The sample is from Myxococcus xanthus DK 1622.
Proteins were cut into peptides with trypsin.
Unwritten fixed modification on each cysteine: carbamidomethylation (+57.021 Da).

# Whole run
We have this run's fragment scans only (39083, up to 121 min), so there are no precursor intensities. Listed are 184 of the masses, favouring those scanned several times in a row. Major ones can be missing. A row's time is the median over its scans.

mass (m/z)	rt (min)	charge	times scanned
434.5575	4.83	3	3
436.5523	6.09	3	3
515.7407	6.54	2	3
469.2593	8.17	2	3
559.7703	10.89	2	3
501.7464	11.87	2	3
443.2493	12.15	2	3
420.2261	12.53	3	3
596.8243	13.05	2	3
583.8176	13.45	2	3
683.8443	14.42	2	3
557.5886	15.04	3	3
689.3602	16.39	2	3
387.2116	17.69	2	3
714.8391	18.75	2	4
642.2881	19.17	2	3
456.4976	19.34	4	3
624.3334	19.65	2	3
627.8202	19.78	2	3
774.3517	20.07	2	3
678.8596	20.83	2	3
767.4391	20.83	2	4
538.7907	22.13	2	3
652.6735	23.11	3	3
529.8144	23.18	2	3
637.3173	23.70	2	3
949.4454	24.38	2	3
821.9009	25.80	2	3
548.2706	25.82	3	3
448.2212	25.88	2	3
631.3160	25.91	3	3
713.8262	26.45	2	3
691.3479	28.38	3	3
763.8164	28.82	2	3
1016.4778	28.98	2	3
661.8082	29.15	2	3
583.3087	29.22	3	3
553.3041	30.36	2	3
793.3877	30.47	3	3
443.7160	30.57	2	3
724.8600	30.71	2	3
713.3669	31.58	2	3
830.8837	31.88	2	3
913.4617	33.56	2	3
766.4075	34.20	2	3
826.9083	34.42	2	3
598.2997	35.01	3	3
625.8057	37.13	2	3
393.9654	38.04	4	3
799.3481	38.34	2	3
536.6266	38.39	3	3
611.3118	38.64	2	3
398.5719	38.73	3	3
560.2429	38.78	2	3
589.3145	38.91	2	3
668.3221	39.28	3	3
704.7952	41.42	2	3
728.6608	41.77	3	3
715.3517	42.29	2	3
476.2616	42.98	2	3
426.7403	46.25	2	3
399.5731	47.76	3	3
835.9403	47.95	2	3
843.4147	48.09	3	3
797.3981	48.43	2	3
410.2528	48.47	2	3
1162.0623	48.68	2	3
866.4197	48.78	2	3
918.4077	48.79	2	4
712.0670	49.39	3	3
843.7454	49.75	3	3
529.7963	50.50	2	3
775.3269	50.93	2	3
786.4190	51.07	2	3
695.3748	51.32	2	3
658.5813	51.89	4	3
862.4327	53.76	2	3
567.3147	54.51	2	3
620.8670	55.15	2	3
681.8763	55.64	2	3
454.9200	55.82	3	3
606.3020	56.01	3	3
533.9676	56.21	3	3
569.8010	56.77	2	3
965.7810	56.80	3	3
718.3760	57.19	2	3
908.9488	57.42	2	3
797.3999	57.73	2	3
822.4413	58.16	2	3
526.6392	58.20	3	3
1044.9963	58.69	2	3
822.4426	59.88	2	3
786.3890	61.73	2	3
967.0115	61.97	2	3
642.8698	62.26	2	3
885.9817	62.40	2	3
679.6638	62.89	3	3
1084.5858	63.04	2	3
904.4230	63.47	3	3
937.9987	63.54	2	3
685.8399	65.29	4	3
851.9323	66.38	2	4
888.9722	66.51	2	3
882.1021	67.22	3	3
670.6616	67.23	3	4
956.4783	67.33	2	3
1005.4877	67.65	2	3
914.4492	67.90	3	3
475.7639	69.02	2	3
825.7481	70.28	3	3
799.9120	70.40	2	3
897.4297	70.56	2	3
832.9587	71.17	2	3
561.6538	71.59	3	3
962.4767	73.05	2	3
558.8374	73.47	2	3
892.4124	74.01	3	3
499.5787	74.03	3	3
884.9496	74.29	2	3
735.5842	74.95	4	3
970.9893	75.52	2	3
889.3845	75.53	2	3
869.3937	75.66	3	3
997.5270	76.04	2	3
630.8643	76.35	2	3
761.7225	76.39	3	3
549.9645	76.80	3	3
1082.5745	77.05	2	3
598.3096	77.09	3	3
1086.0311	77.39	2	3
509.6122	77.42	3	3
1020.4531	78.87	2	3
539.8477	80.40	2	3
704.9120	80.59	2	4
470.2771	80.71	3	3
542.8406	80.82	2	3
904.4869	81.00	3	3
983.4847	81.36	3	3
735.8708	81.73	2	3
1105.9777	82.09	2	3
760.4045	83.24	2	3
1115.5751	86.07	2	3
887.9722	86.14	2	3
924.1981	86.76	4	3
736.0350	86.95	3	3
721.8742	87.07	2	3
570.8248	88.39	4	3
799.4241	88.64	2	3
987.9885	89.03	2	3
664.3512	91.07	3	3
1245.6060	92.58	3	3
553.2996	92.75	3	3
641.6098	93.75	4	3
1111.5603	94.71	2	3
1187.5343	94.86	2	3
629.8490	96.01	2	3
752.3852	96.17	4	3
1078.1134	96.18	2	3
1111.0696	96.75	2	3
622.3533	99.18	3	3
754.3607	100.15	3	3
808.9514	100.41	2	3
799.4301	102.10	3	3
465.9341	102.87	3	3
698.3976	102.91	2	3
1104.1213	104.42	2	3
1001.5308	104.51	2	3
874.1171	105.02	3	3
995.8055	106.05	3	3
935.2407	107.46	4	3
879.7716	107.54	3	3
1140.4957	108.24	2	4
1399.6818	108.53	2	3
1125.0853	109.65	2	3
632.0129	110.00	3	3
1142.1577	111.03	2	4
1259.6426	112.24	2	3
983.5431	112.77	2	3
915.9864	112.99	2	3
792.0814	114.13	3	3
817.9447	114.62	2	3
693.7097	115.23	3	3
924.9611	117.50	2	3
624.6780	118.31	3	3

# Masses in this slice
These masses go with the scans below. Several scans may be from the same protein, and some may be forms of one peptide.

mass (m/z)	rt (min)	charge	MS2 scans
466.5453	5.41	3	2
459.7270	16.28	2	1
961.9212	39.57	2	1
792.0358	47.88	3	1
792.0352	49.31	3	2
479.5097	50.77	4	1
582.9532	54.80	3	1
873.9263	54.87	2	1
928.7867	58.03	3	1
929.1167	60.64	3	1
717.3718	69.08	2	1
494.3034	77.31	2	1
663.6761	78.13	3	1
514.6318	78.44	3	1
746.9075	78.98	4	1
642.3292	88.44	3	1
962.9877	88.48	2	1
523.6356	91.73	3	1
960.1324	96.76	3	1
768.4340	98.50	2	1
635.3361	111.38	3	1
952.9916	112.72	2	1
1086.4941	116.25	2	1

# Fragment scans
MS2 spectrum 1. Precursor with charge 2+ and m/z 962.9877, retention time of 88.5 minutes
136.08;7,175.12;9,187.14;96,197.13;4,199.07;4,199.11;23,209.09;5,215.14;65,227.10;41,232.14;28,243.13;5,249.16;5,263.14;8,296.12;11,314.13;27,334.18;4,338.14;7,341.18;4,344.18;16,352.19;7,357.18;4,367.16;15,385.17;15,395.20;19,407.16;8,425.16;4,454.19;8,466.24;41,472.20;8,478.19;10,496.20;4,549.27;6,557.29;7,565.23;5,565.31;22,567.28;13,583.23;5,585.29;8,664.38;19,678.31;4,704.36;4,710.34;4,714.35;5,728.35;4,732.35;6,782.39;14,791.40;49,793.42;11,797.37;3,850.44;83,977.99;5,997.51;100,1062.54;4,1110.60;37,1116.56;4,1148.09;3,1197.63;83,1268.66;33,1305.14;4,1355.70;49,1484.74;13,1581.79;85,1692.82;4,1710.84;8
Leading candidate: TLEPESASLFGEVVAYGR
Probability correct: 0.99
Marked peaks: imm(Y) at 136.08 | y1 at 175.12 | a2 at 187.14 | b2-H2O at 197.13 | internal EP-CO at 199.11 | internal EP-H2O at 209.09 | b2 at 215.14 | internal EP at 227.10 | y2 at 232.14 | internal LE at 243.13 | internal PES-H2O at 296.12 | internal PES at 314.13 | internal VAY at 334.18 | b3 at 344.18 | internal PESA at 385.17 | y3 at 395.20 | y4 at 466.24 | internal PESAS at 472.20 | y5 at 565.31 | internal PESASL at 585.29 | y6 at 664.38 | b7-H2O at 710.34 | b7 at 728.35 | y15-H2O 2+ at 782.39 | y15 2+ at 791.40 | y7 at 793.42 | b8-H2O at 797.37 | y8 at 850.44 | y9 at 997.51 | y10 at 1110.60 | y11 at 1197.63 | y12 at 1268.66 | y13 at 1355.70 | y14 at 1484.74 | y15 at 1581.79 | y16-H2O at 1692.82 | y16 at 1710.84

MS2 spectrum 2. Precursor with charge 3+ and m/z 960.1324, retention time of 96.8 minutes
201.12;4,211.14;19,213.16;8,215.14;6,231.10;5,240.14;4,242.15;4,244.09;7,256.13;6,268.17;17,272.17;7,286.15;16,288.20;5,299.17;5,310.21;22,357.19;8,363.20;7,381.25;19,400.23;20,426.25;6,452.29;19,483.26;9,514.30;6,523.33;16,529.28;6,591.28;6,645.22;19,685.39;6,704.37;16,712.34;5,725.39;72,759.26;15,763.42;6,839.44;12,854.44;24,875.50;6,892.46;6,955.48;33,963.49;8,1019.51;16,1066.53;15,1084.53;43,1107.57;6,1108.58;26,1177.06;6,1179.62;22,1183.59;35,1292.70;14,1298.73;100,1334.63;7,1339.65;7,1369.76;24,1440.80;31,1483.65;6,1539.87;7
Leading candidate: VWAPASLNPGDEMDVLVETEPVEGAPR
Probability correct: 0.99
Marked peaks: internal APA at 240.14 | internal PAS at 256.13 | y2 at 272.17 | b2 at 286.15 | b3 at 357.19 | y7 2+ at 363.20 | y4 at 400.23 | internal PASLN at 483.26 | y5 at 529.28 | internal PGDEMD at 645.22 | b7 at 725.39 | b8 at 839.44 | y8 at 854.44 | y9 at 955.48 | y10-H2O at 1066.53 | y10 at 1084.53 | y11 at 1183.59 | b14 at 1483.65

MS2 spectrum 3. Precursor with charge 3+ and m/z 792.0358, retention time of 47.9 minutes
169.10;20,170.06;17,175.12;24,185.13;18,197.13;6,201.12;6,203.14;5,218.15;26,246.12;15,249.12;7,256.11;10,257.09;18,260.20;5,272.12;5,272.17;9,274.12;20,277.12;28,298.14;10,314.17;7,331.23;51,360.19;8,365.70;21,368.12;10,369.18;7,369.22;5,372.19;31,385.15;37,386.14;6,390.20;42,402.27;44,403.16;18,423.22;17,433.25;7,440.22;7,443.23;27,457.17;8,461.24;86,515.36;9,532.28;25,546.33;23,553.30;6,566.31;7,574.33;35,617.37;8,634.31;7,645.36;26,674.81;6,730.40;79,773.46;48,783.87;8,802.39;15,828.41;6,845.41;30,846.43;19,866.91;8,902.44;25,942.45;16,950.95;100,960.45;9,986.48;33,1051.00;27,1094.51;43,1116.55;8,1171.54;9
Leading candidate: WSEAPAEAALTATDDDSGASRPR
Probability correct: 0.99
Marked peaks: internal AP at 169.10 | y1 at 175.12 | internal AL at 185.13 | a2 at 246.12 | b2-H2O at 256.11 | internal AEA at 272.12 | y2 at 272.17 | b2 at 274.12 | internal EAP at 298.14 | y7 2+ at 365.70 | internal EAPA at 369.18 | b3-H2O at 385.15 | b3 at 403.16 | y8 2+ at 423.22 | internal PAEAA at 440.22 | internal PAEAAL at 553.30 | y13 2+ at 674.81 | y7 at 730.40 | y16 2+ at 802.39 | y8-NH3 at 828.41 | y8 at 845.41 | y17 2+ at 866.91 | y18 2+ at 902.44 | y9-H2O at 942.45 | y19 2+ at 950.95 | y9 at 960.45 | y20 2+ at 986.48 | y21 2+ at 1051.00 | y22 2+ at 1094.51

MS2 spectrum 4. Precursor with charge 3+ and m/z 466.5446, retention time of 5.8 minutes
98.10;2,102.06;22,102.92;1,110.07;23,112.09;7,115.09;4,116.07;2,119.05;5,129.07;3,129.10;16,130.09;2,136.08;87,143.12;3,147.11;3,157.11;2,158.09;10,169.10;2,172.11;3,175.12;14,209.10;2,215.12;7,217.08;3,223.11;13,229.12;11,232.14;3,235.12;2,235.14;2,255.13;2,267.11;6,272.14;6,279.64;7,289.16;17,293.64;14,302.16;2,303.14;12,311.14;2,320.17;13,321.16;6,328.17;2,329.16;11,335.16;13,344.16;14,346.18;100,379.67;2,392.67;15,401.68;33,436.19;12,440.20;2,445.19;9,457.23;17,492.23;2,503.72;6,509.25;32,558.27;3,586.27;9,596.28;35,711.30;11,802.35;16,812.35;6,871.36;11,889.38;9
Leading candidate: YRHETDSYGGGR
Probability correct: 0.99
Marked peaks: imm(E) at 102.06 | imm(H) at 110.07 | imm(R-NH3) at 112.09 | imm(Y) at 136.08 | y1-H2O at 157.11 | y1-NH3 at 158.09 | y1 at 175.12 | y2-NH3 at 215.12 | internal TD at 217.08 | b3 2+ at 229.12 | y2 at 232.14 | y5 2+ at 255.13 | internal HE at 267.11 | y3-NH3 at 272.14 | y3 at 289.16 | b4 2+ at 293.64 | b2-H2O at 302.16 | b2-NH3 at 303.14 | b2 at 320.17 | y4-H2O at 328.17 | y4-NH3 at 329.16 | b5-H2O 2+ at 335.16 | b5 2+ at 344.16 | y4 at 346.18 | b6-H2O 2+ at 392.67 | b6 2+ at 401.68 | b7-H2O 2+ at 436.19 | b3-NH3 at 440.20 | b7 2+ at 445.19 | b3 at 457.23 | y5-NH3 at 492.23 | y5 at 509.25 | a4 at 558.27 | b4 at 586.27 | y6 at 596.28 | y7 at 711.30 | b6 at 802.35 | y8 at 812.35 | b7-H2O at 871.36 | b7 at 889.38

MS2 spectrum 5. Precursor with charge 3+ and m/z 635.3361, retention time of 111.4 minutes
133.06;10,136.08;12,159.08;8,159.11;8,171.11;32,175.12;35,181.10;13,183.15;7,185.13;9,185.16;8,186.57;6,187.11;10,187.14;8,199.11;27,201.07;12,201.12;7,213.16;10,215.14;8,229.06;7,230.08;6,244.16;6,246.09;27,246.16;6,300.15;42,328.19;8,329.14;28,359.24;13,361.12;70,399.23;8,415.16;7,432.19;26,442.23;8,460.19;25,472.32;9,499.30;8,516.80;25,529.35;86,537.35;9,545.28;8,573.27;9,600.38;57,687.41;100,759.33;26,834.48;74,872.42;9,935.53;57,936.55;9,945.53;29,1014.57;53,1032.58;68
Leading candidate: MNDVLADLPTFSAGLLAR
Probability correct: 0.99
Marked peaks: internal SA at 159.08 | internal GL at 171.11 | y1 at 175.12 | internal PT-H2O at 181.10 | internal LA at 185.13 | internal VL-CO at 185.16 | internal PT at 199.11 | internal VL at 213.16 | b2-NH3 at 229.06 | internal ND at 230.08 | b2 at 246.09 | y2 at 246.16 | internal LAD at 300.15 | internal DVL at 328.19 | internal NDV at 329.14 | y3 at 359.24 | b3 at 361.12 | internal DVLA at 399.23 | a4 at 432.19 | internal NDVL at 442.23 | b4 at 460.19 | y4 at 472.32 | y10 2+ at 516.80 | y5 at 529.35 | b5 at 573.27 | y6 at 600.38 | y7 at 687.41 | b7 at 759.33 | y8 at 834.48 | b8 at 872.42 | y9 at 935.53 | y10-H2O at 1014.57 | y10 at 1032.58

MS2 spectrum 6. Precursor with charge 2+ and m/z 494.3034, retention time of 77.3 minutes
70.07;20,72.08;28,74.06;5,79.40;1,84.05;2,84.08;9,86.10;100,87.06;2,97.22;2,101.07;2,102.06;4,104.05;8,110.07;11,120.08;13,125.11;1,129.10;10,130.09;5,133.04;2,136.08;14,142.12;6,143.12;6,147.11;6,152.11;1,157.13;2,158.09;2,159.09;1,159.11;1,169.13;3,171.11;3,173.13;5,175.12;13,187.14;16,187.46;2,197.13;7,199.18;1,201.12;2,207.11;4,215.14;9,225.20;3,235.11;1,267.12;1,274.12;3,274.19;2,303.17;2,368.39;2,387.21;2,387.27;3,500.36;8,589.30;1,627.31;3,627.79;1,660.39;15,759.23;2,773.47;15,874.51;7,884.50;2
Leading candidate: LTLCLLVR
Probability correct: 0.99
Marked peaks: imm(V) at 72.08 | imm(T) at 74.06 | imm(L/I) at 86.10 | imm(C(cam)) at 133.04 | y1-NH3 at 158.09 | y1 at 175.12 | a2 at 187.14 | b2-H2O at 197.13 | b2 at 215.14 | internal LC at 274.12 | y2 at 274.19 | internal LCL at 387.21 | y3 at 387.27 | y4 at 500.36 | y5 at 660.39 | y6 at 773.47 | y7 at 874.51

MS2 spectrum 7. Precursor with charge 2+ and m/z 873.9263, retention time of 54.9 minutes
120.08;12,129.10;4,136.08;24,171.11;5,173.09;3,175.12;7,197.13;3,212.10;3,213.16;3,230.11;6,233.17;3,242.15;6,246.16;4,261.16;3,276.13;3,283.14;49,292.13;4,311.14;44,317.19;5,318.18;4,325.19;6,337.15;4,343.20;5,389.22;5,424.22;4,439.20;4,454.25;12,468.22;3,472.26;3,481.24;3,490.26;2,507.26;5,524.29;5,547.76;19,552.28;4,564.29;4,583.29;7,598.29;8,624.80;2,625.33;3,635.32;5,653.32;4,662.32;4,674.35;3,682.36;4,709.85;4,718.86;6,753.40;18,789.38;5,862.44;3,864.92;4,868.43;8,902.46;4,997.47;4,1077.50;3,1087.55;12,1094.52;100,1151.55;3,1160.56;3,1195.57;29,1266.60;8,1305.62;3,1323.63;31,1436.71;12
Leading candidate: YFLGATPEDAVEHAAR
Probability correct: 0.99
Marked peaks: imm(F) at 120.08 | imm(Y) at 136.08 | internal LG at 171.11 | internal AT at 173.09 | y1 at 175.12 | internal GAT-H2O at 212.10 | internal GAT at 230.11 | internal FL-CO at 233.17 | internal LGA at 242.15 | y2 at 246.16 | internal FL at 261.16 | a2 at 283.14 | b2 at 311.14 | y3 at 317.19 | internal FLG at 318.18 | internal LGAT at 343.20 | internal FLGA at 389.22 | b3 at 424.22 | y4 at 454.25 | b4 at 481.24 | a5 at 524.29 | y10 2+ at 547.76 | b5 at 552.28 | y5 at 583.29 | y11 2+ at 598.29 | y12-H2O 2+ at 624.80 | b6-H2O at 635.32 | b6 at 653.32 | y13 2+ at 662.32 | y6 at 682.36 | y14-H2O 2+ at 709.85 | y14 2+ at 718.86 | y7 at 753.40 | precursor-H2O 2+ at 864.92 | y8 at 868.43 | y9 at 997.47 | y10-NH3 at 1077.50 | y10 at 1094.52 | y11 at 1195.57 | y12 at 1266.60 | y13-H2O at 1305.62 | y13 at 1323.63 | y14 at 1436.71

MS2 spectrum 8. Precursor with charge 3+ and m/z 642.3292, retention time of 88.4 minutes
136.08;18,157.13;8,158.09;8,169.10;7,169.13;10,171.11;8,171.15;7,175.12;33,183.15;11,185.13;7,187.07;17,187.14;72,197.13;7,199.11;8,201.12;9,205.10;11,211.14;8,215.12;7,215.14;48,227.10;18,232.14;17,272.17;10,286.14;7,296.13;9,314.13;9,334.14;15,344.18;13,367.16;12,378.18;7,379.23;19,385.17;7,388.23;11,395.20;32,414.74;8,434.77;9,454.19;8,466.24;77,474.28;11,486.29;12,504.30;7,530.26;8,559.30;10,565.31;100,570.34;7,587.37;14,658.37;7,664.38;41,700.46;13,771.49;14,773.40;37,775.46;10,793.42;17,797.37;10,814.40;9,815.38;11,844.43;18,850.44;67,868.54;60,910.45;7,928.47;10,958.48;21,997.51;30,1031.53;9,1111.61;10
The same neutral mass as scan 1, at another charge and at about the same time. The peaks in common include that scan's y2, y3, y4, y5, y6, y7, y8 and y9.
Leading candidate: TLEPESASLFGEVVAYGR
Probability correct: 0.99
Marked peaks: imm(Y) at 136.08 | y1-NH3 at 158.09 | internal VA at 171.11 | y1 at 175.12 | internal GE at 187.07 | a2 at 187.14 | b2-H2O at 197.13 | internal EP-CO at 199.11 | internal SL at 201.12 | internal FG at 205.10 | y2-NH3 at 215.12 | b2 at 215.14 | internal EP at 227.10 | y2 at 232.14 | internal GEV at 286.14 | internal PES-H2O at 296.13 | internal PES at 314.13 | internal FGE at 334.14 | b3 at 344.18 | y3-NH3 at 378.18 | internal PESA at 385.17 | y3 at 395.20 | y4 at 466.24 | y5 at 565.31 | y6 at 664.38 | y7 at 793.42 | b8-H2O at 797.37 | b8 at 815.38 | y8 at 850.44 | b9-H2O at 910.45 | b9 at 928.47 | y9 at 997.51
Likely also present: RLMASVDANTPALLWLR/3 at m/z 643.03, with y3 at 474.28 | b5 at 559.30 | y4 at 587.37 | b6 at 658.37 | y6 at 771.49 | b7 at 773.40 | b8 at 844.43 | y7 at 868.54 | b9 at 958.48

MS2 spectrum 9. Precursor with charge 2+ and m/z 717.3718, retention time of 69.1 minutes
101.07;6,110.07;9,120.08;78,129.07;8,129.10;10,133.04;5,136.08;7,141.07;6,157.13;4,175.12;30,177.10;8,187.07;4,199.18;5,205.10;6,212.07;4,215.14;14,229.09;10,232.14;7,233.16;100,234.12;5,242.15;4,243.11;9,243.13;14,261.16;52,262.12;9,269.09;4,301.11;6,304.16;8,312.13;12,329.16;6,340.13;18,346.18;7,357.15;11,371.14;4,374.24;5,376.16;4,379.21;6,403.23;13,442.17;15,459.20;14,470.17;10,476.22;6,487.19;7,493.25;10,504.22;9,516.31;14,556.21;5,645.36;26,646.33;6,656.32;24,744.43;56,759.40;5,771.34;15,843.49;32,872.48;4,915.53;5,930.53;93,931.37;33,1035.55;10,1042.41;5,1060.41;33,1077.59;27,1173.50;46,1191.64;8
Leading candidate: AGNNFSVVEIVER
Probability correct: 0.99
Marked peaks: a2 at 101.07 | imm(F) at 120.08 | b2 at 129.07 | y1 at 175.12 | internal EI-CO at 215.14 | internal NN at 229.09 | internal NF-CO at 234.12 | b3 at 243.11 | internal EI at 243.13 | internal NF at 262.12 | y2 at 304.16 | a4 at 329.16 | b4-NH3 at 340.13 | b4 at 357.15 | internal NNF at 376.16 | y3 at 403.23 | a5 at 476.22 | b5-NH3 at 487.19 | b5 at 504.22 | y4 at 516.31 | y5 at 645.36 | y6 at 744.43 | y7 at 843.49 | y8 at 930.53 | y9 at 1077.59 | y10 at 1191.64

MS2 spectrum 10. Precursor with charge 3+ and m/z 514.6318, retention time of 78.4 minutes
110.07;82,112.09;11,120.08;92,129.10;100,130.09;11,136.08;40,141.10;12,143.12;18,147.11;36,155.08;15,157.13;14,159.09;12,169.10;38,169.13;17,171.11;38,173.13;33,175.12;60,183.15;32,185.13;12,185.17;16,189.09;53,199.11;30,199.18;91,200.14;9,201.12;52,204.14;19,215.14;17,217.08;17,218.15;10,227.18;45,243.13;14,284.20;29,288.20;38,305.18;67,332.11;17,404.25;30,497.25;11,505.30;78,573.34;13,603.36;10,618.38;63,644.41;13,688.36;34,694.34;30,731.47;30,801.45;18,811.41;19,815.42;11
Leading candidate: TPPLSESVLITVTGK
Probability correct: 0.99
Marked peaks: y1-H2O at 129.10 | y1-NH3 at 130.09 | y1 at 147.11 | a2 at 171.11 | b2 at 199.11 | y2 at 204.14 | y3 at 305.18 | y4 at 404.25 | y5 at 505.30 | y6 at 618.38 | b7-H2O at 694.34 | y7 at 731.47 | b8 at 811.41

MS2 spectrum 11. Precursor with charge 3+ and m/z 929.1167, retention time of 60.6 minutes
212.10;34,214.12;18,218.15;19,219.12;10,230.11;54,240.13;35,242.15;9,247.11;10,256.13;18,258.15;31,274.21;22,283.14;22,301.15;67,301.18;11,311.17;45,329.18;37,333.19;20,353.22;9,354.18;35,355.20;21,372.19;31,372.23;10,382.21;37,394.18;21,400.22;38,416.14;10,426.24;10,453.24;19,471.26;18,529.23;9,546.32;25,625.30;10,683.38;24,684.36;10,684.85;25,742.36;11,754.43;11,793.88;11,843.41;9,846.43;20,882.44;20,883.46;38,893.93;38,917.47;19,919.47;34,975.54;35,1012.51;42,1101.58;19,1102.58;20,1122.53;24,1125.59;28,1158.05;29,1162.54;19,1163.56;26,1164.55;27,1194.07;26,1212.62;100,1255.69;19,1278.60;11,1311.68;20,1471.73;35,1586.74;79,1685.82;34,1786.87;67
Leading candidate: VASAAAADNDITVDCVSLEEAHSQLAK
Probability correct: 0.99
Marked peaks: internal ASA-H2O at 212.10 | internal AAA at 214.12 | y2 at 218.15 | internal ASA at 230.11 | b3-H2O at 240.13 | internal QL at 242.15 | b3 at 258.15 | internal ASAA at 301.15 | b4-H2O at 311.17 | b4 at 329.18 | y6-H2O 2+ at 333.19 | b5-H2O at 382.21 | b5 at 400.22 | internal ADND at 416.14 | b6-H2O at 453.24 | b6 at 471.26 | y5 at 546.32 | y6 at 683.38 | y7 at 754.43 | y14 2+ at 793.88 | y15 2+ at 843.41 | y8 at 883.46 | y16 2+ at 893.93 | y9 at 1012.51 | y20 2+ at 1122.53 | y10 at 1125.59 | y21 2+ at 1158.05 | y11 at 1212.62 | y12 at 1311.68 | y13 at 1471.73 | y14 at 1586.74 | y15 at 1685.82 | y16 at 1786.87

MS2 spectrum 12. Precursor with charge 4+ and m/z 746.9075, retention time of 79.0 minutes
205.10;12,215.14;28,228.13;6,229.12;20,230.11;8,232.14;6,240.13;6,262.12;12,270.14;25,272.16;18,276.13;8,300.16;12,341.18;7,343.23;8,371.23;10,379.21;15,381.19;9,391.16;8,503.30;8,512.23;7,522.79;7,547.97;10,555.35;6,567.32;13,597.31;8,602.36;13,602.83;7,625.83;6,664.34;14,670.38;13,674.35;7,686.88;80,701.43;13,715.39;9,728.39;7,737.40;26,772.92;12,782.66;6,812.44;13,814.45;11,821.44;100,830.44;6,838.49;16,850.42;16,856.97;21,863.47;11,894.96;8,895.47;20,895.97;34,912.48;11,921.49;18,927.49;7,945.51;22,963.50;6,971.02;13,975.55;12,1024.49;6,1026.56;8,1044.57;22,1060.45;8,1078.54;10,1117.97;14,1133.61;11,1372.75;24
Leading candidate: TLGVALDFQVVEAPATPAASAHHVVTAVGR
Probability correct: 0.99
Marked peaks: b2 at 215.14 | internal QV at 228.13 | internal LD at 229.12 | internal AAS at 230.11 | y2 at 232.14 | internal APA at 240.13 | internal PAT at 270.14 | b3 at 272.16 | internal FQ at 276.13 | internal ALD at 300.16 | internal APAT at 341.18 | a4 at 343.23 | b4 at 371.23 | internal DFQ at 391.16 | y5 at 503.30 | y17 3+ at 547.97 | b6 at 555.35 | y11 2+ at 567.32 | y6 at 602.36 | y12 2+ at 602.83 | b7 at 670.38 | y14 2+ at 686.88 | y7 at 701.43 | y15-H2O 2+ at 728.39 | y15 2+ at 737.40 | y16 2+ at 772.92 | y17-H2O 2+ at 812.44 | y17 2+ at 821.44 | y8 at 838.49 | y18 2+ at 856.97 | y19-H2O 2+ at 912.48 | y19 2+ at 921.49 | b9-H2O at 927.49 | b9 at 945.51 | y20 2+ at 971.02 | y9 at 975.55 | b10-H2O at 1026.56 | b10 at 1044.57 | y11 at 1133.61 | y14 at 1372.75

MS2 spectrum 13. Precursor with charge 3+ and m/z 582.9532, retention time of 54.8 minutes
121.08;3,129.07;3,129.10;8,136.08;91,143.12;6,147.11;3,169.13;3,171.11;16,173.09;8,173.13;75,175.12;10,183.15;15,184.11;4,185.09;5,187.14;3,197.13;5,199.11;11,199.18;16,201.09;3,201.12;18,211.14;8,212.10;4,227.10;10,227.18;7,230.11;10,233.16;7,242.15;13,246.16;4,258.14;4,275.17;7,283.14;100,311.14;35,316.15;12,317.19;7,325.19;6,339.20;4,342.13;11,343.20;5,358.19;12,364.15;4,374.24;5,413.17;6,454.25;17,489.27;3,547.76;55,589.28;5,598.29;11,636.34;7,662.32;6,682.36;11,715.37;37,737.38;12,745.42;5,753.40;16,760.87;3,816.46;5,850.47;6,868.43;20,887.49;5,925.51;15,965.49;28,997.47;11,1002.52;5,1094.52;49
Same neutral mass as scan 7, in a different charge state and at about the same time. Shared peaks include that scan's y6, y7, y8, y9, y10, y10 2+, y11 2+ and y13 2+.
Leading candidate: YFLGATPEDAVEHAAR
Probability correct: 0.99
Marked peaks: internal GA at 129.07 | imm(Y) at 136.08 | internal LG-CO at 143.12 | internal LG at 171.11 | internal AT at 173.09 | y1 at 175.12 | internal TP at 199.11 | internal GAT-H2O at 212.10 | internal PE at 227.10 | internal GAT at 230.11 | internal LGA at 242.15 | y2 at 246.16 | a2 at 283.14 | b2 at 311.14 | y3 at 317.19 | internal PED at 342.13 | internal LGAT at 343.20 | internal PEDA at 413.17 | y4 at 454.25 | y10 2+ at 547.76 | y11-H2O 2+ at 589.28 | y11 2+ at 598.29 | y13 2+ at 662.32 | y6 at 682.36 | y7 at 753.40 | y8 at 868.43 | y9 at 997.47 | y10 at 1094.52

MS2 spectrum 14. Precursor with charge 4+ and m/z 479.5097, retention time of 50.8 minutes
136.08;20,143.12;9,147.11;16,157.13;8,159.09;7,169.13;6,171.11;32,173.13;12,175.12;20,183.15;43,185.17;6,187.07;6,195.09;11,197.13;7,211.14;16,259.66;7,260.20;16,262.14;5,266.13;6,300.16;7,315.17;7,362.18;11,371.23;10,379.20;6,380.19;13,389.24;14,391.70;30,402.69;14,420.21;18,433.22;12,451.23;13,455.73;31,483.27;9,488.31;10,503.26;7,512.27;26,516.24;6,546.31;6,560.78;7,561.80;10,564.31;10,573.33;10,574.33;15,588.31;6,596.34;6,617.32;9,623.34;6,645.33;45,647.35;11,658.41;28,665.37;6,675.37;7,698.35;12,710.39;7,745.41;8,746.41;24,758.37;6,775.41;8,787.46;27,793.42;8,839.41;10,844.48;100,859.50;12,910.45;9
Leading candidate: ELHALTQVLAGHGANVER
Probability correct: 0.99
Marked peaks: y1 at 175.12 | internal AGH at 266.13 | b3-H2O at 362.18 | b3 at 380.19 | y7 2+ at 391.70 | y8 2+ at 420.21 | b4-H2O at 433.22 | b4 at 451.23 | y9 2+ at 455.73 | y10-H2O 2+ at 503.26 | y10 2+ at 512.27 | b5-H2O at 546.31 | y11 2+ at 561.80 | b5 at 564.31 | y5 at 588.31 | y12-NH3 2+ at 617.32 | y6 at 645.33 | b6-H2O at 647.35 | b7-H2O at 775.41 | b7 at 793.42 | y8 at 839.41 | y9 at 910.45

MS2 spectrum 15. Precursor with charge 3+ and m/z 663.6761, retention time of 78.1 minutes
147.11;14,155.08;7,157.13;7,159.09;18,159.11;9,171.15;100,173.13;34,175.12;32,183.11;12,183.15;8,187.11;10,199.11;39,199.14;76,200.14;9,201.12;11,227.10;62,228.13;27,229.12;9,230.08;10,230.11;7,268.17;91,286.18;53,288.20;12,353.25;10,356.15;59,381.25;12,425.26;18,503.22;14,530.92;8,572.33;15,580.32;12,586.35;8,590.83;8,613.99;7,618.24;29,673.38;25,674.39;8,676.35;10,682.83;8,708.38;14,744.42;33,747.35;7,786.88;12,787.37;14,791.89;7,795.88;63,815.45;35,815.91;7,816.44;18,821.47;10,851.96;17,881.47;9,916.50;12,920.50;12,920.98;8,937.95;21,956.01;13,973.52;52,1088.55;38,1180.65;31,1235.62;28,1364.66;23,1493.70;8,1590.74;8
Leading candidate: VVSIPEEFDGTAATFHIR
Probability correct: 0.99
Marked peaks: internal VS-CO at 159.11 | a2 at 171.15 | internal SI-CO at 173.13 | y1 at 175.12 | internal SI-H2O at 183.11 | internal VS at 187.11 | internal PE-CO at 199.11 | b2 at 199.14 | internal SI at 201.12 | internal PE at 227.10 | internal GTA at 230.11 | b3-H2O at 268.17 | b3 at 286.18 | y2 at 288.20 | internal PEE at 356.15 | b4-H2O at 381.25 | y3 at 425.26 | internal PEEF at 503.22 | y4 at 572.33 | internal PEEFD at 618.24 | y5 at 673.38 | y12 2+ at 682.83 | y6 at 744.42 | y13 2+ at 747.35 | y14-H2O 2+ at 786.88 | y14-NH3 2+ at 787.37 | y14 2+ at 795.88 | y7 at 815.45 | y8 at 916.50 | y9 at 973.52 | y10 at 1088.55 | y11 at 1235.62 | y12 at 1364.66 | y13 at 1493.70 | y14 at 1590.74

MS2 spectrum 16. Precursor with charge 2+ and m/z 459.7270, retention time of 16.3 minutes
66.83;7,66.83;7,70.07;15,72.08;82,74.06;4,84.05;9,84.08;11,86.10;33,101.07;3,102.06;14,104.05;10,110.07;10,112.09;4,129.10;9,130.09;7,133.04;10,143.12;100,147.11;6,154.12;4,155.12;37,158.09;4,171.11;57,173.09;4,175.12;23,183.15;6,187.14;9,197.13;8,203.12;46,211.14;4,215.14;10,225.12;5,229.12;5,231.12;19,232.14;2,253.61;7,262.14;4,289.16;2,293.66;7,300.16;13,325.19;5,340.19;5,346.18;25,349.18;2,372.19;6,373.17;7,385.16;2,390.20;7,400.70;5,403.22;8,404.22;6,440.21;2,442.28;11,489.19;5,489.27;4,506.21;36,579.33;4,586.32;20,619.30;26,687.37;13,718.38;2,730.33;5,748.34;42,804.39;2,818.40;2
Leading candidate: AVELCGGGR
Probability correct: 0.99
Marked peaks: imm(V) at 72.08 | imm(E-H2O) at 84.05 | imm(L/I) at 86.10 | imm(E) at 102.06 | imm(R-NH3) at 112.09 | imm(C(cam)) at 133.04 | a2 at 143.12 | y1-NH3 at 158.09 | b2 at 171.11 | y1 at 175.12 | internal VE at 229.12 | y2 at 232.14 | y5 2+ at 253.61 | y3 at 289.16 | b3 at 300.16 | y4 at 346.18 | y5-NH3 at 489.19 | y5 at 506.21 | y6 at 619.30 | y7-H2O at 730.33 | y7 at 748.34
Likely also present: VMTPVQDK/2 at m/z 459.24, with y1 at 147.11 | b2 at 231.12 | y2 at 262.14 | y3 at 390.20 | y4 at 489.27 | y5 at 586.32 | y6 at 687.37 | y7 at 818.40

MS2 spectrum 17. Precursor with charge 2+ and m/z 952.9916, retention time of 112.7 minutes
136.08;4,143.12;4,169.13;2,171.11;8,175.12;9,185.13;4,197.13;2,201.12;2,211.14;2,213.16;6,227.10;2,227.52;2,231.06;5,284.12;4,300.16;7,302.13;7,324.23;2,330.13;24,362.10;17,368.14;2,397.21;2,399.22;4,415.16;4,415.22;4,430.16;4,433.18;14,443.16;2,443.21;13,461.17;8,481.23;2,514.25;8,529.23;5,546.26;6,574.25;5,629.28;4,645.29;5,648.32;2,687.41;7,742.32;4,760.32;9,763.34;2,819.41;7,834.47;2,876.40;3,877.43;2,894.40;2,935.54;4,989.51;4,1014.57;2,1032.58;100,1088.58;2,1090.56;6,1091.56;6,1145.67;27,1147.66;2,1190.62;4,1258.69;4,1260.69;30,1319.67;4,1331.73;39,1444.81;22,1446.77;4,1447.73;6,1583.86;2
Against scan 5, this peptide measures about 0.98 Da heavier. Recurring here: scan 5's y1, y7, y8, y9 and y10. Shifted by that mass: scan 5's b3 to 362.10, b4 to 461.17, b5 to 574.25, b7 to 760.32.
Leading candidate: MN[+0.9840]DVLADLPTFSAGLLAR
Probability correct: 0.95
Marked peaks: internal GL-CO at 143.12 | internal GL at 171.11 | y1 at 175.12 | internal LA at 185.13 | internal LP at 211.14 | internal VL at 213.16 | internal N[+0.9840]D at 231.06 | internal LAD at 300.16 | internal N[+0.9840]DV at 330.13 | b3 at 362.10 | internal ADLP at 397.21 | internal DVLA at 399.22 | a4 at 433.18 | b4-H2O at 443.16 | internal N[+0.9840]DVL at 443.21 | b4 at 461.17 | a5 at 546.26 | b5 at 574.25 | b6 at 645.29 | y7 at 687.41 | b7 at 760.32 | y8 at 834.47 | y9 at 935.54 | y10-H2O at 1014.57 | y10 at 1032.58 | y11 at 1145.67 | y12 at 1260.69 | y13 at 1331.73 | y14 at 1444.81

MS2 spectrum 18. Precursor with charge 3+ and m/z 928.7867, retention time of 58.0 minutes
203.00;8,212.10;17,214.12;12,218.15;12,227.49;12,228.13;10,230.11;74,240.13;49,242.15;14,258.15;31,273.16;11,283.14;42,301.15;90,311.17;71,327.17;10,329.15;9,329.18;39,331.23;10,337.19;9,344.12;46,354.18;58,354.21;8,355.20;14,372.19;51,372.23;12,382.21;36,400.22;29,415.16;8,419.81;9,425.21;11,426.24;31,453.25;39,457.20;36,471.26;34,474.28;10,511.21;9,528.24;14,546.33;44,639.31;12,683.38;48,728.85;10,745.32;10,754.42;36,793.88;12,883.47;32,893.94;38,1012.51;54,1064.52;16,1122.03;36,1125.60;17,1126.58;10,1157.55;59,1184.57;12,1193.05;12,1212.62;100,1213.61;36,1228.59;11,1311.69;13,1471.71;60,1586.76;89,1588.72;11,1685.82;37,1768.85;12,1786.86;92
Leading candidate: VASAAAADNNITVDCVSLEEAHSQLAK
Probability correct: 0.99
Marked peaks: internal ASA-H2O at 212.10 | internal AAA at 214.12 | y2 at 218.15 | internal NI at 228.13 | internal ASA at 230.11 | b3-H2O at 240.13 | internal QL at 242.15 | b3 at 258.15 | internal ASAA at 301.15 | b4-H2O at 311.17 | internal AAAD at 329.15 | b4 at 329.18 | y3 at 331.23 | internal DNN at 344.12 | b5-H2O at 382.21 | b5 at 400.22 | internal ADNN at 415.16 | b6-H2O at 453.25 | internal DNNI at 457.20 | b6 at 471.26 | y5 at 546.33 | b8-H2O at 639.31 | y6 at 683.38 | y7 at 754.42 | y14 2+ at 793.88 | y8 at 883.47 | y16 2+ at 893.94 | y9 at 1012.51 | y19 2+ at 1064.52 | y20 2+ at 1122.03 | y10 at 1125.60 | y21 2+ at 1157.55 | y22-NH3 2+ at 1184.57 | y11 at 1212.62 | y23 2+ at 1228.59 | y12 at 1311.69 | y13 at 1471.71 | y14 at 1586.76 | y15 at 1685.82 | y16-H2O at 1768.85 | y16 at 1786.86

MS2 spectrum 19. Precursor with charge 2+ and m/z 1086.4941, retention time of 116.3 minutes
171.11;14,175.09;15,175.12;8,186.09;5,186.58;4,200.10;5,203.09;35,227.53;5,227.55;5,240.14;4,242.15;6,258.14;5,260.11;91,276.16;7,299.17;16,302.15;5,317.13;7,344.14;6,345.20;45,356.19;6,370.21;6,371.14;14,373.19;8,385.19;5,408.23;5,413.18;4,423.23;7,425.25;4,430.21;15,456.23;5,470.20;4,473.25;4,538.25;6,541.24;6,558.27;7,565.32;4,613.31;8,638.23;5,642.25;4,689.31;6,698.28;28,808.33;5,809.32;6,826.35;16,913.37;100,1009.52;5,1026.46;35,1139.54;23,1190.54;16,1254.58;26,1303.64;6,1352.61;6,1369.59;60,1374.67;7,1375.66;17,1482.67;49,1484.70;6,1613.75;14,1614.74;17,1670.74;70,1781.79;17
Leading candidate: no reliable match

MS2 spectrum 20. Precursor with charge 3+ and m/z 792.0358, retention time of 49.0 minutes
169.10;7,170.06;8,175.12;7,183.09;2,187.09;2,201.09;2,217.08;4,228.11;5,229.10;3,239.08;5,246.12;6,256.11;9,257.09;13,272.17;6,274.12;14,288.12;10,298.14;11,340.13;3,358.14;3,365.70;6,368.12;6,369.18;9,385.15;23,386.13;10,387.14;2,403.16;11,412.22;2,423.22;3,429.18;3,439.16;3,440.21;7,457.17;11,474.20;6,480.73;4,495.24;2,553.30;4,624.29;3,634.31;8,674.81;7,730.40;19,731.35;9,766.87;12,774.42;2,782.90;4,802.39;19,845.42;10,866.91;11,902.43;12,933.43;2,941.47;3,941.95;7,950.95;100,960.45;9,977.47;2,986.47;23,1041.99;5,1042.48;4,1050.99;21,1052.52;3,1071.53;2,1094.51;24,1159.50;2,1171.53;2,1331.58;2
The same precursor as scan 3. Shared peaks include scan 3's y13 2+, y16 2+, y17 2+, y18 2+, y19 2+, y20 2+, y21 2+ and y22 2+.
Leading candidate: WSEAPAEAALTATDDDSGASRPR
Probability correct: 0.99
Marked peaks: internal AP at 169.10 | y1 at 175.12 | internal EA at 201.09 | internal SE at 217.08 | a2 at 246.12 | b2-H2O at 256.11 | y2 at 272.17 | b2 at 274.12 | internal SEA at 288.12 | internal EAP at 298.14 | y7 2+ at 365.70 | internal EAPA at 369.18 | b3-H2O at 385.15 | b3 at 403.16 | y8 2+ at 423.22 | internal PAEAA at 440.21 | b4 at 474.20 | y9 2+ at 480.73 | y12 2+ at 624.29 | y13 2+ at 674.81 | y7 at 730.40 | y14 2+ at 731.35 | y15 2+ at 766.87 | y16 2+ at 802.39 | y8 at 845.42 | y17 2+ at 866.91 | y18 2+ at 902.43 | y19-H2O 2+ at 941.95 | y19 2+ at 950.95 | y9 at 960.45 | y20-H2O 2+ at 977.47 | y20 2+ at 986.47 | y21-H2O 2+ at 1041.99 | y21-NH3 2+ at 1042.48 | y21 2+ at 1050.99 | y22 2+ at 1094.51 | y11-NH3 at 1159.50 | y13-NH3 at 1331.58

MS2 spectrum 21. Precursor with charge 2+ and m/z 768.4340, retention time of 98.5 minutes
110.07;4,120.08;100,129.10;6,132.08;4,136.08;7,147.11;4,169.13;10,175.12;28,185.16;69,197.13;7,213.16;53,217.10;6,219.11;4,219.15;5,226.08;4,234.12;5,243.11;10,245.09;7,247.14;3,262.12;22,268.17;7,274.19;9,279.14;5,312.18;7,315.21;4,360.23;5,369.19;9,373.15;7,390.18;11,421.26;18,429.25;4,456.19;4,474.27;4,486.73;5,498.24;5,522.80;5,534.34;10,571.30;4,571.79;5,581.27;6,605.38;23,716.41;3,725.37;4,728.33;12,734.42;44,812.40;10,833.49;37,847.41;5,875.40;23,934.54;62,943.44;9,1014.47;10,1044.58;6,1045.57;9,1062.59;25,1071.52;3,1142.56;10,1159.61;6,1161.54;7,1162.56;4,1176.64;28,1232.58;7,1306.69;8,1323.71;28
Leading candidate: LVFNQTVEALFVR
Probability correct: 0.99
Marked peaks: imm(F) at 120.08 | y1 at 175.12 | a2 at 185.16 | b2 at 213.16 | internal VF-CO at 219.15 | internal FN-CO at 234.12 | internal NQ at 243.11 | internal VF at 247.14 | internal FN at 262.12 | y2 at 274.19 | b3 at 360.23 | internal FNQ at 390.18 | y3 at 421.26 | b4 at 474.27 | y9-H2O 2+ at 522.80 | y4 at 534.34 | y5 at 605.38 | y6-H2O at 716.41 | y6 at 734.42 | y7 at 833.49 | y8 at 934.54 | y9-H2O at 1044.58 | y9-NH3 at 1045.57 | y9 at 1062.59 | y10-NH3 at 1159.61 | y10 at 1176.64 | y11-NH3 at 1306.69 | y11 at 1323.71

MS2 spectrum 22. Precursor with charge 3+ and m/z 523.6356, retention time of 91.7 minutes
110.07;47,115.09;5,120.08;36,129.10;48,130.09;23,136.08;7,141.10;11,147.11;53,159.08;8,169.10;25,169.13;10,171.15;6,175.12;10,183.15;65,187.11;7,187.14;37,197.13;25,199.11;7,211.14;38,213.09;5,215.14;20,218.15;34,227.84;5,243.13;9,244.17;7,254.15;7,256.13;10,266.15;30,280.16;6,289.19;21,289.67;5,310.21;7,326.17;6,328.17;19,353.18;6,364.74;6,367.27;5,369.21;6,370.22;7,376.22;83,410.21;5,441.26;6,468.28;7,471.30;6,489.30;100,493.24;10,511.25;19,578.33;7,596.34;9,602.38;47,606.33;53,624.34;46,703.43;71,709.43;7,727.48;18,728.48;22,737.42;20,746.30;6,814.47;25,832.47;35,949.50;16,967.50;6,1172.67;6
Leading candidate: LPPASGTLETLLSAAK
Probability correct: 0.99
Marked peaks: y1-H2O at 129.10 | y1-NH3 at 130.09 | internal PA-CO at 141.10 | y1 at 147.11 | internal AS at 159.08 | internal PA at 169.10 | a2 at 183.15 | internal TL-CO at 187.14 | internal TL-H2O at 197.13 | b2 at 211.14 | internal TL at 215.14 | y2 at 218.15 | internal LE at 243.13 | internal PAS at 256.13 | internal PPA at 266.15 | y3 at 289.19 | internal PPAS at 353.18 | y4 at 376.22 | internal PPASG at 410.21 | y5-H2O at 471.30 | y5 at 489.30 | internal PPASGT at 511.25 | a7 at 596.34 | y6 at 602.38 | b7-H2O at 606.33 | b7 at 624.34 | y7 at 703.43 | b8 at 737.42 | y8-H2O at 814.47 | y8 at 832.47 | b10-H2O at 949.50 | b10 at 967.50

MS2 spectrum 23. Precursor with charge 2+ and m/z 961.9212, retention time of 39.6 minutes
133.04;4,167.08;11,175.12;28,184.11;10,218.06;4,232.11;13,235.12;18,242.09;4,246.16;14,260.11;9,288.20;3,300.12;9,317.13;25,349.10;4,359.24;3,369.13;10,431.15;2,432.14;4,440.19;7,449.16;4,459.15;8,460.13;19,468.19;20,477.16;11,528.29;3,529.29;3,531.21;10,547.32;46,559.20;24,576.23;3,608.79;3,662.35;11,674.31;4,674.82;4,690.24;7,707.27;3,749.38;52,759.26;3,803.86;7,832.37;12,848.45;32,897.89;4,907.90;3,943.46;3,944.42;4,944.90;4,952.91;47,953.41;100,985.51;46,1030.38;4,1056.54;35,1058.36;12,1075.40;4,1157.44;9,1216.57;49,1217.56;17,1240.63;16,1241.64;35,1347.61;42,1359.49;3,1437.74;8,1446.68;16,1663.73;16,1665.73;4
Leading candidate: QMGCVMCAHVSDSTIAR
Probability correct: 0.99
Marked peaks: imm(C(cam)) at 133.04 | y1 at 175.12 | internal GC at 218.06 | a2 at 232.11 | b2-H2O at 242.09 | y2 at 246.16 | b2 at 260.11 | b3 at 317.13 | internal MGC at 349.10 | y3 at 359.24 | a4 at 449.16 | b4-H2O at 459.15 | b4-NH3 at 460.13 | b4 at 477.16 | y5 at 547.32 | b5-NH3 at 559.20 | b5 at 576.23 | y11 2+ at 608.79 | y6 at 662.35 | y12 2+ at 674.31 | y12 2+ isotope at 674.82 | b6-NH3 at 690.24 | b6 at 707.27 | y7 at 749.38 | y14 2+ at 803.86 | y15 2+ at 832.37 | y8 at 848.45 | y16 2+ at 897.89 | precursor-H2O 2+ at 952.91 | precursor-NH3 2+ at 953.41 | y9 at 985.51 | y10 at 1056.54 | b9-NH3 at 1058.36 | b9 at 1075.40 | b10-NH3 at 1157.44 | y11 at 1216.57 | y12 at 1347.61 | b12-NH3 at 1359.49 | y13 at 1446.68 | y15 at 1663.73

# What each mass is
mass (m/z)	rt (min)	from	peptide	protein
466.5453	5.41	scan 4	YRHETDSYGGGR	STAS domain-containing protein (Q1DEI5)
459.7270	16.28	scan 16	AVELCGGGR	TIGR02265 family protein (Q1D3M8)
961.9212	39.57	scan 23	QMGCVMCAHVSDSTIAR	STAS domain-containing protein (Q1DEI5)
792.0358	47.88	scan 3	WSEAPAEAALTATDDDSGASRPR	TIGR02265 family protein (Q1D3M8)
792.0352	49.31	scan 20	WSEAPAEAALTATDDDSGASRPR	TIGR02265 family protein (Q1D3M8)
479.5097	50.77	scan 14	ELHALTQVLAGHGANVER	serB
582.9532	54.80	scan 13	YFLGATPEDAVEHAAR	STAS domain-containing protein (Q1DEI5)
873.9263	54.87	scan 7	YFLGATPEDAVEHAAR	STAS domain-containing protein (Q1DEI5)
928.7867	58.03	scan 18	VASAAAADNNITVDCVSLEEAHSQLAK	STAS domain-containing protein (Q1DEI5)
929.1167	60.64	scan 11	VASAAAADNDITVDCVSLEEAHSQLAK	STAS domain-containing protein (Q1DEI5) (or a close relative)
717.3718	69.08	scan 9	AGNNFSVVEIVER	TIGR02265 family protein (Q1D3M8)
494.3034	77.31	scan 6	LTLCLLVR	serB
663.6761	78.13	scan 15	VVSIPEEFDGTAATFHIR	TIGR02265 family protein (Q1D3M8)
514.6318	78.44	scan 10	TPPLSESVLITVTGK	serB
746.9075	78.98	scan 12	TLGVALDFQVVEAPATPAASAHHVVTAVGR	serB
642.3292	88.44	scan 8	TLEPESASLFGEVVAYGR	STAS domain-containing protein (Q1DEI5)
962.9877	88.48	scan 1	TLEPESASLFGEVVAYGR	STAS domain-containing protein (Q1DEI5)
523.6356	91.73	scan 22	LPPASGTLETLLSAAK	serB
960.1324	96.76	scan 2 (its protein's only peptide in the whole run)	VWAPASLNPGDEMDVLVETEPVEGAPR	DUF2381 family protein (Q1D476) (rests on one peptide)
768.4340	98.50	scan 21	LVFNQTVEALFVR	TIGR02265 family protein (Q1D3M8)
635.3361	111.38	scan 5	MNDVLADLPTFSAGLLAR	TIGR02265 family protein (Q1D3M8)
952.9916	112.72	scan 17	MN[+0.9840]DVLADLPTFSAGLLAR	TIGR02265 family protein (Q1D3M8)
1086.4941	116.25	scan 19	unassigned	-

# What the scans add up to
- Scans 1, 4, 7, 8, 11, 13, 18 and 23: 6 peptides of STAS domain-containing protein (MXAN_0670, Q1DEI5). These scans cover residues 41-52, 64-98, 104-130 and 135-150 of its 150 residues. 1 of the peptides could also come from a close relative.
- Scans 3, 5, 9, 15, 16, 17, 20 and 21: 6 peptides of TIGR02265 family protein (MXAN_4577, Q1D3M8). These scans cover residues 7-19, 116-128 and 137-204 of its 205 residues.
- Scans 6, 10, 12, 14 and 22: 5 peptides of Phosphoserine phosphatase (serB, Q1DDC4). These scans cover residues 2-16, 48-101 and 107-124 of its 399 residues.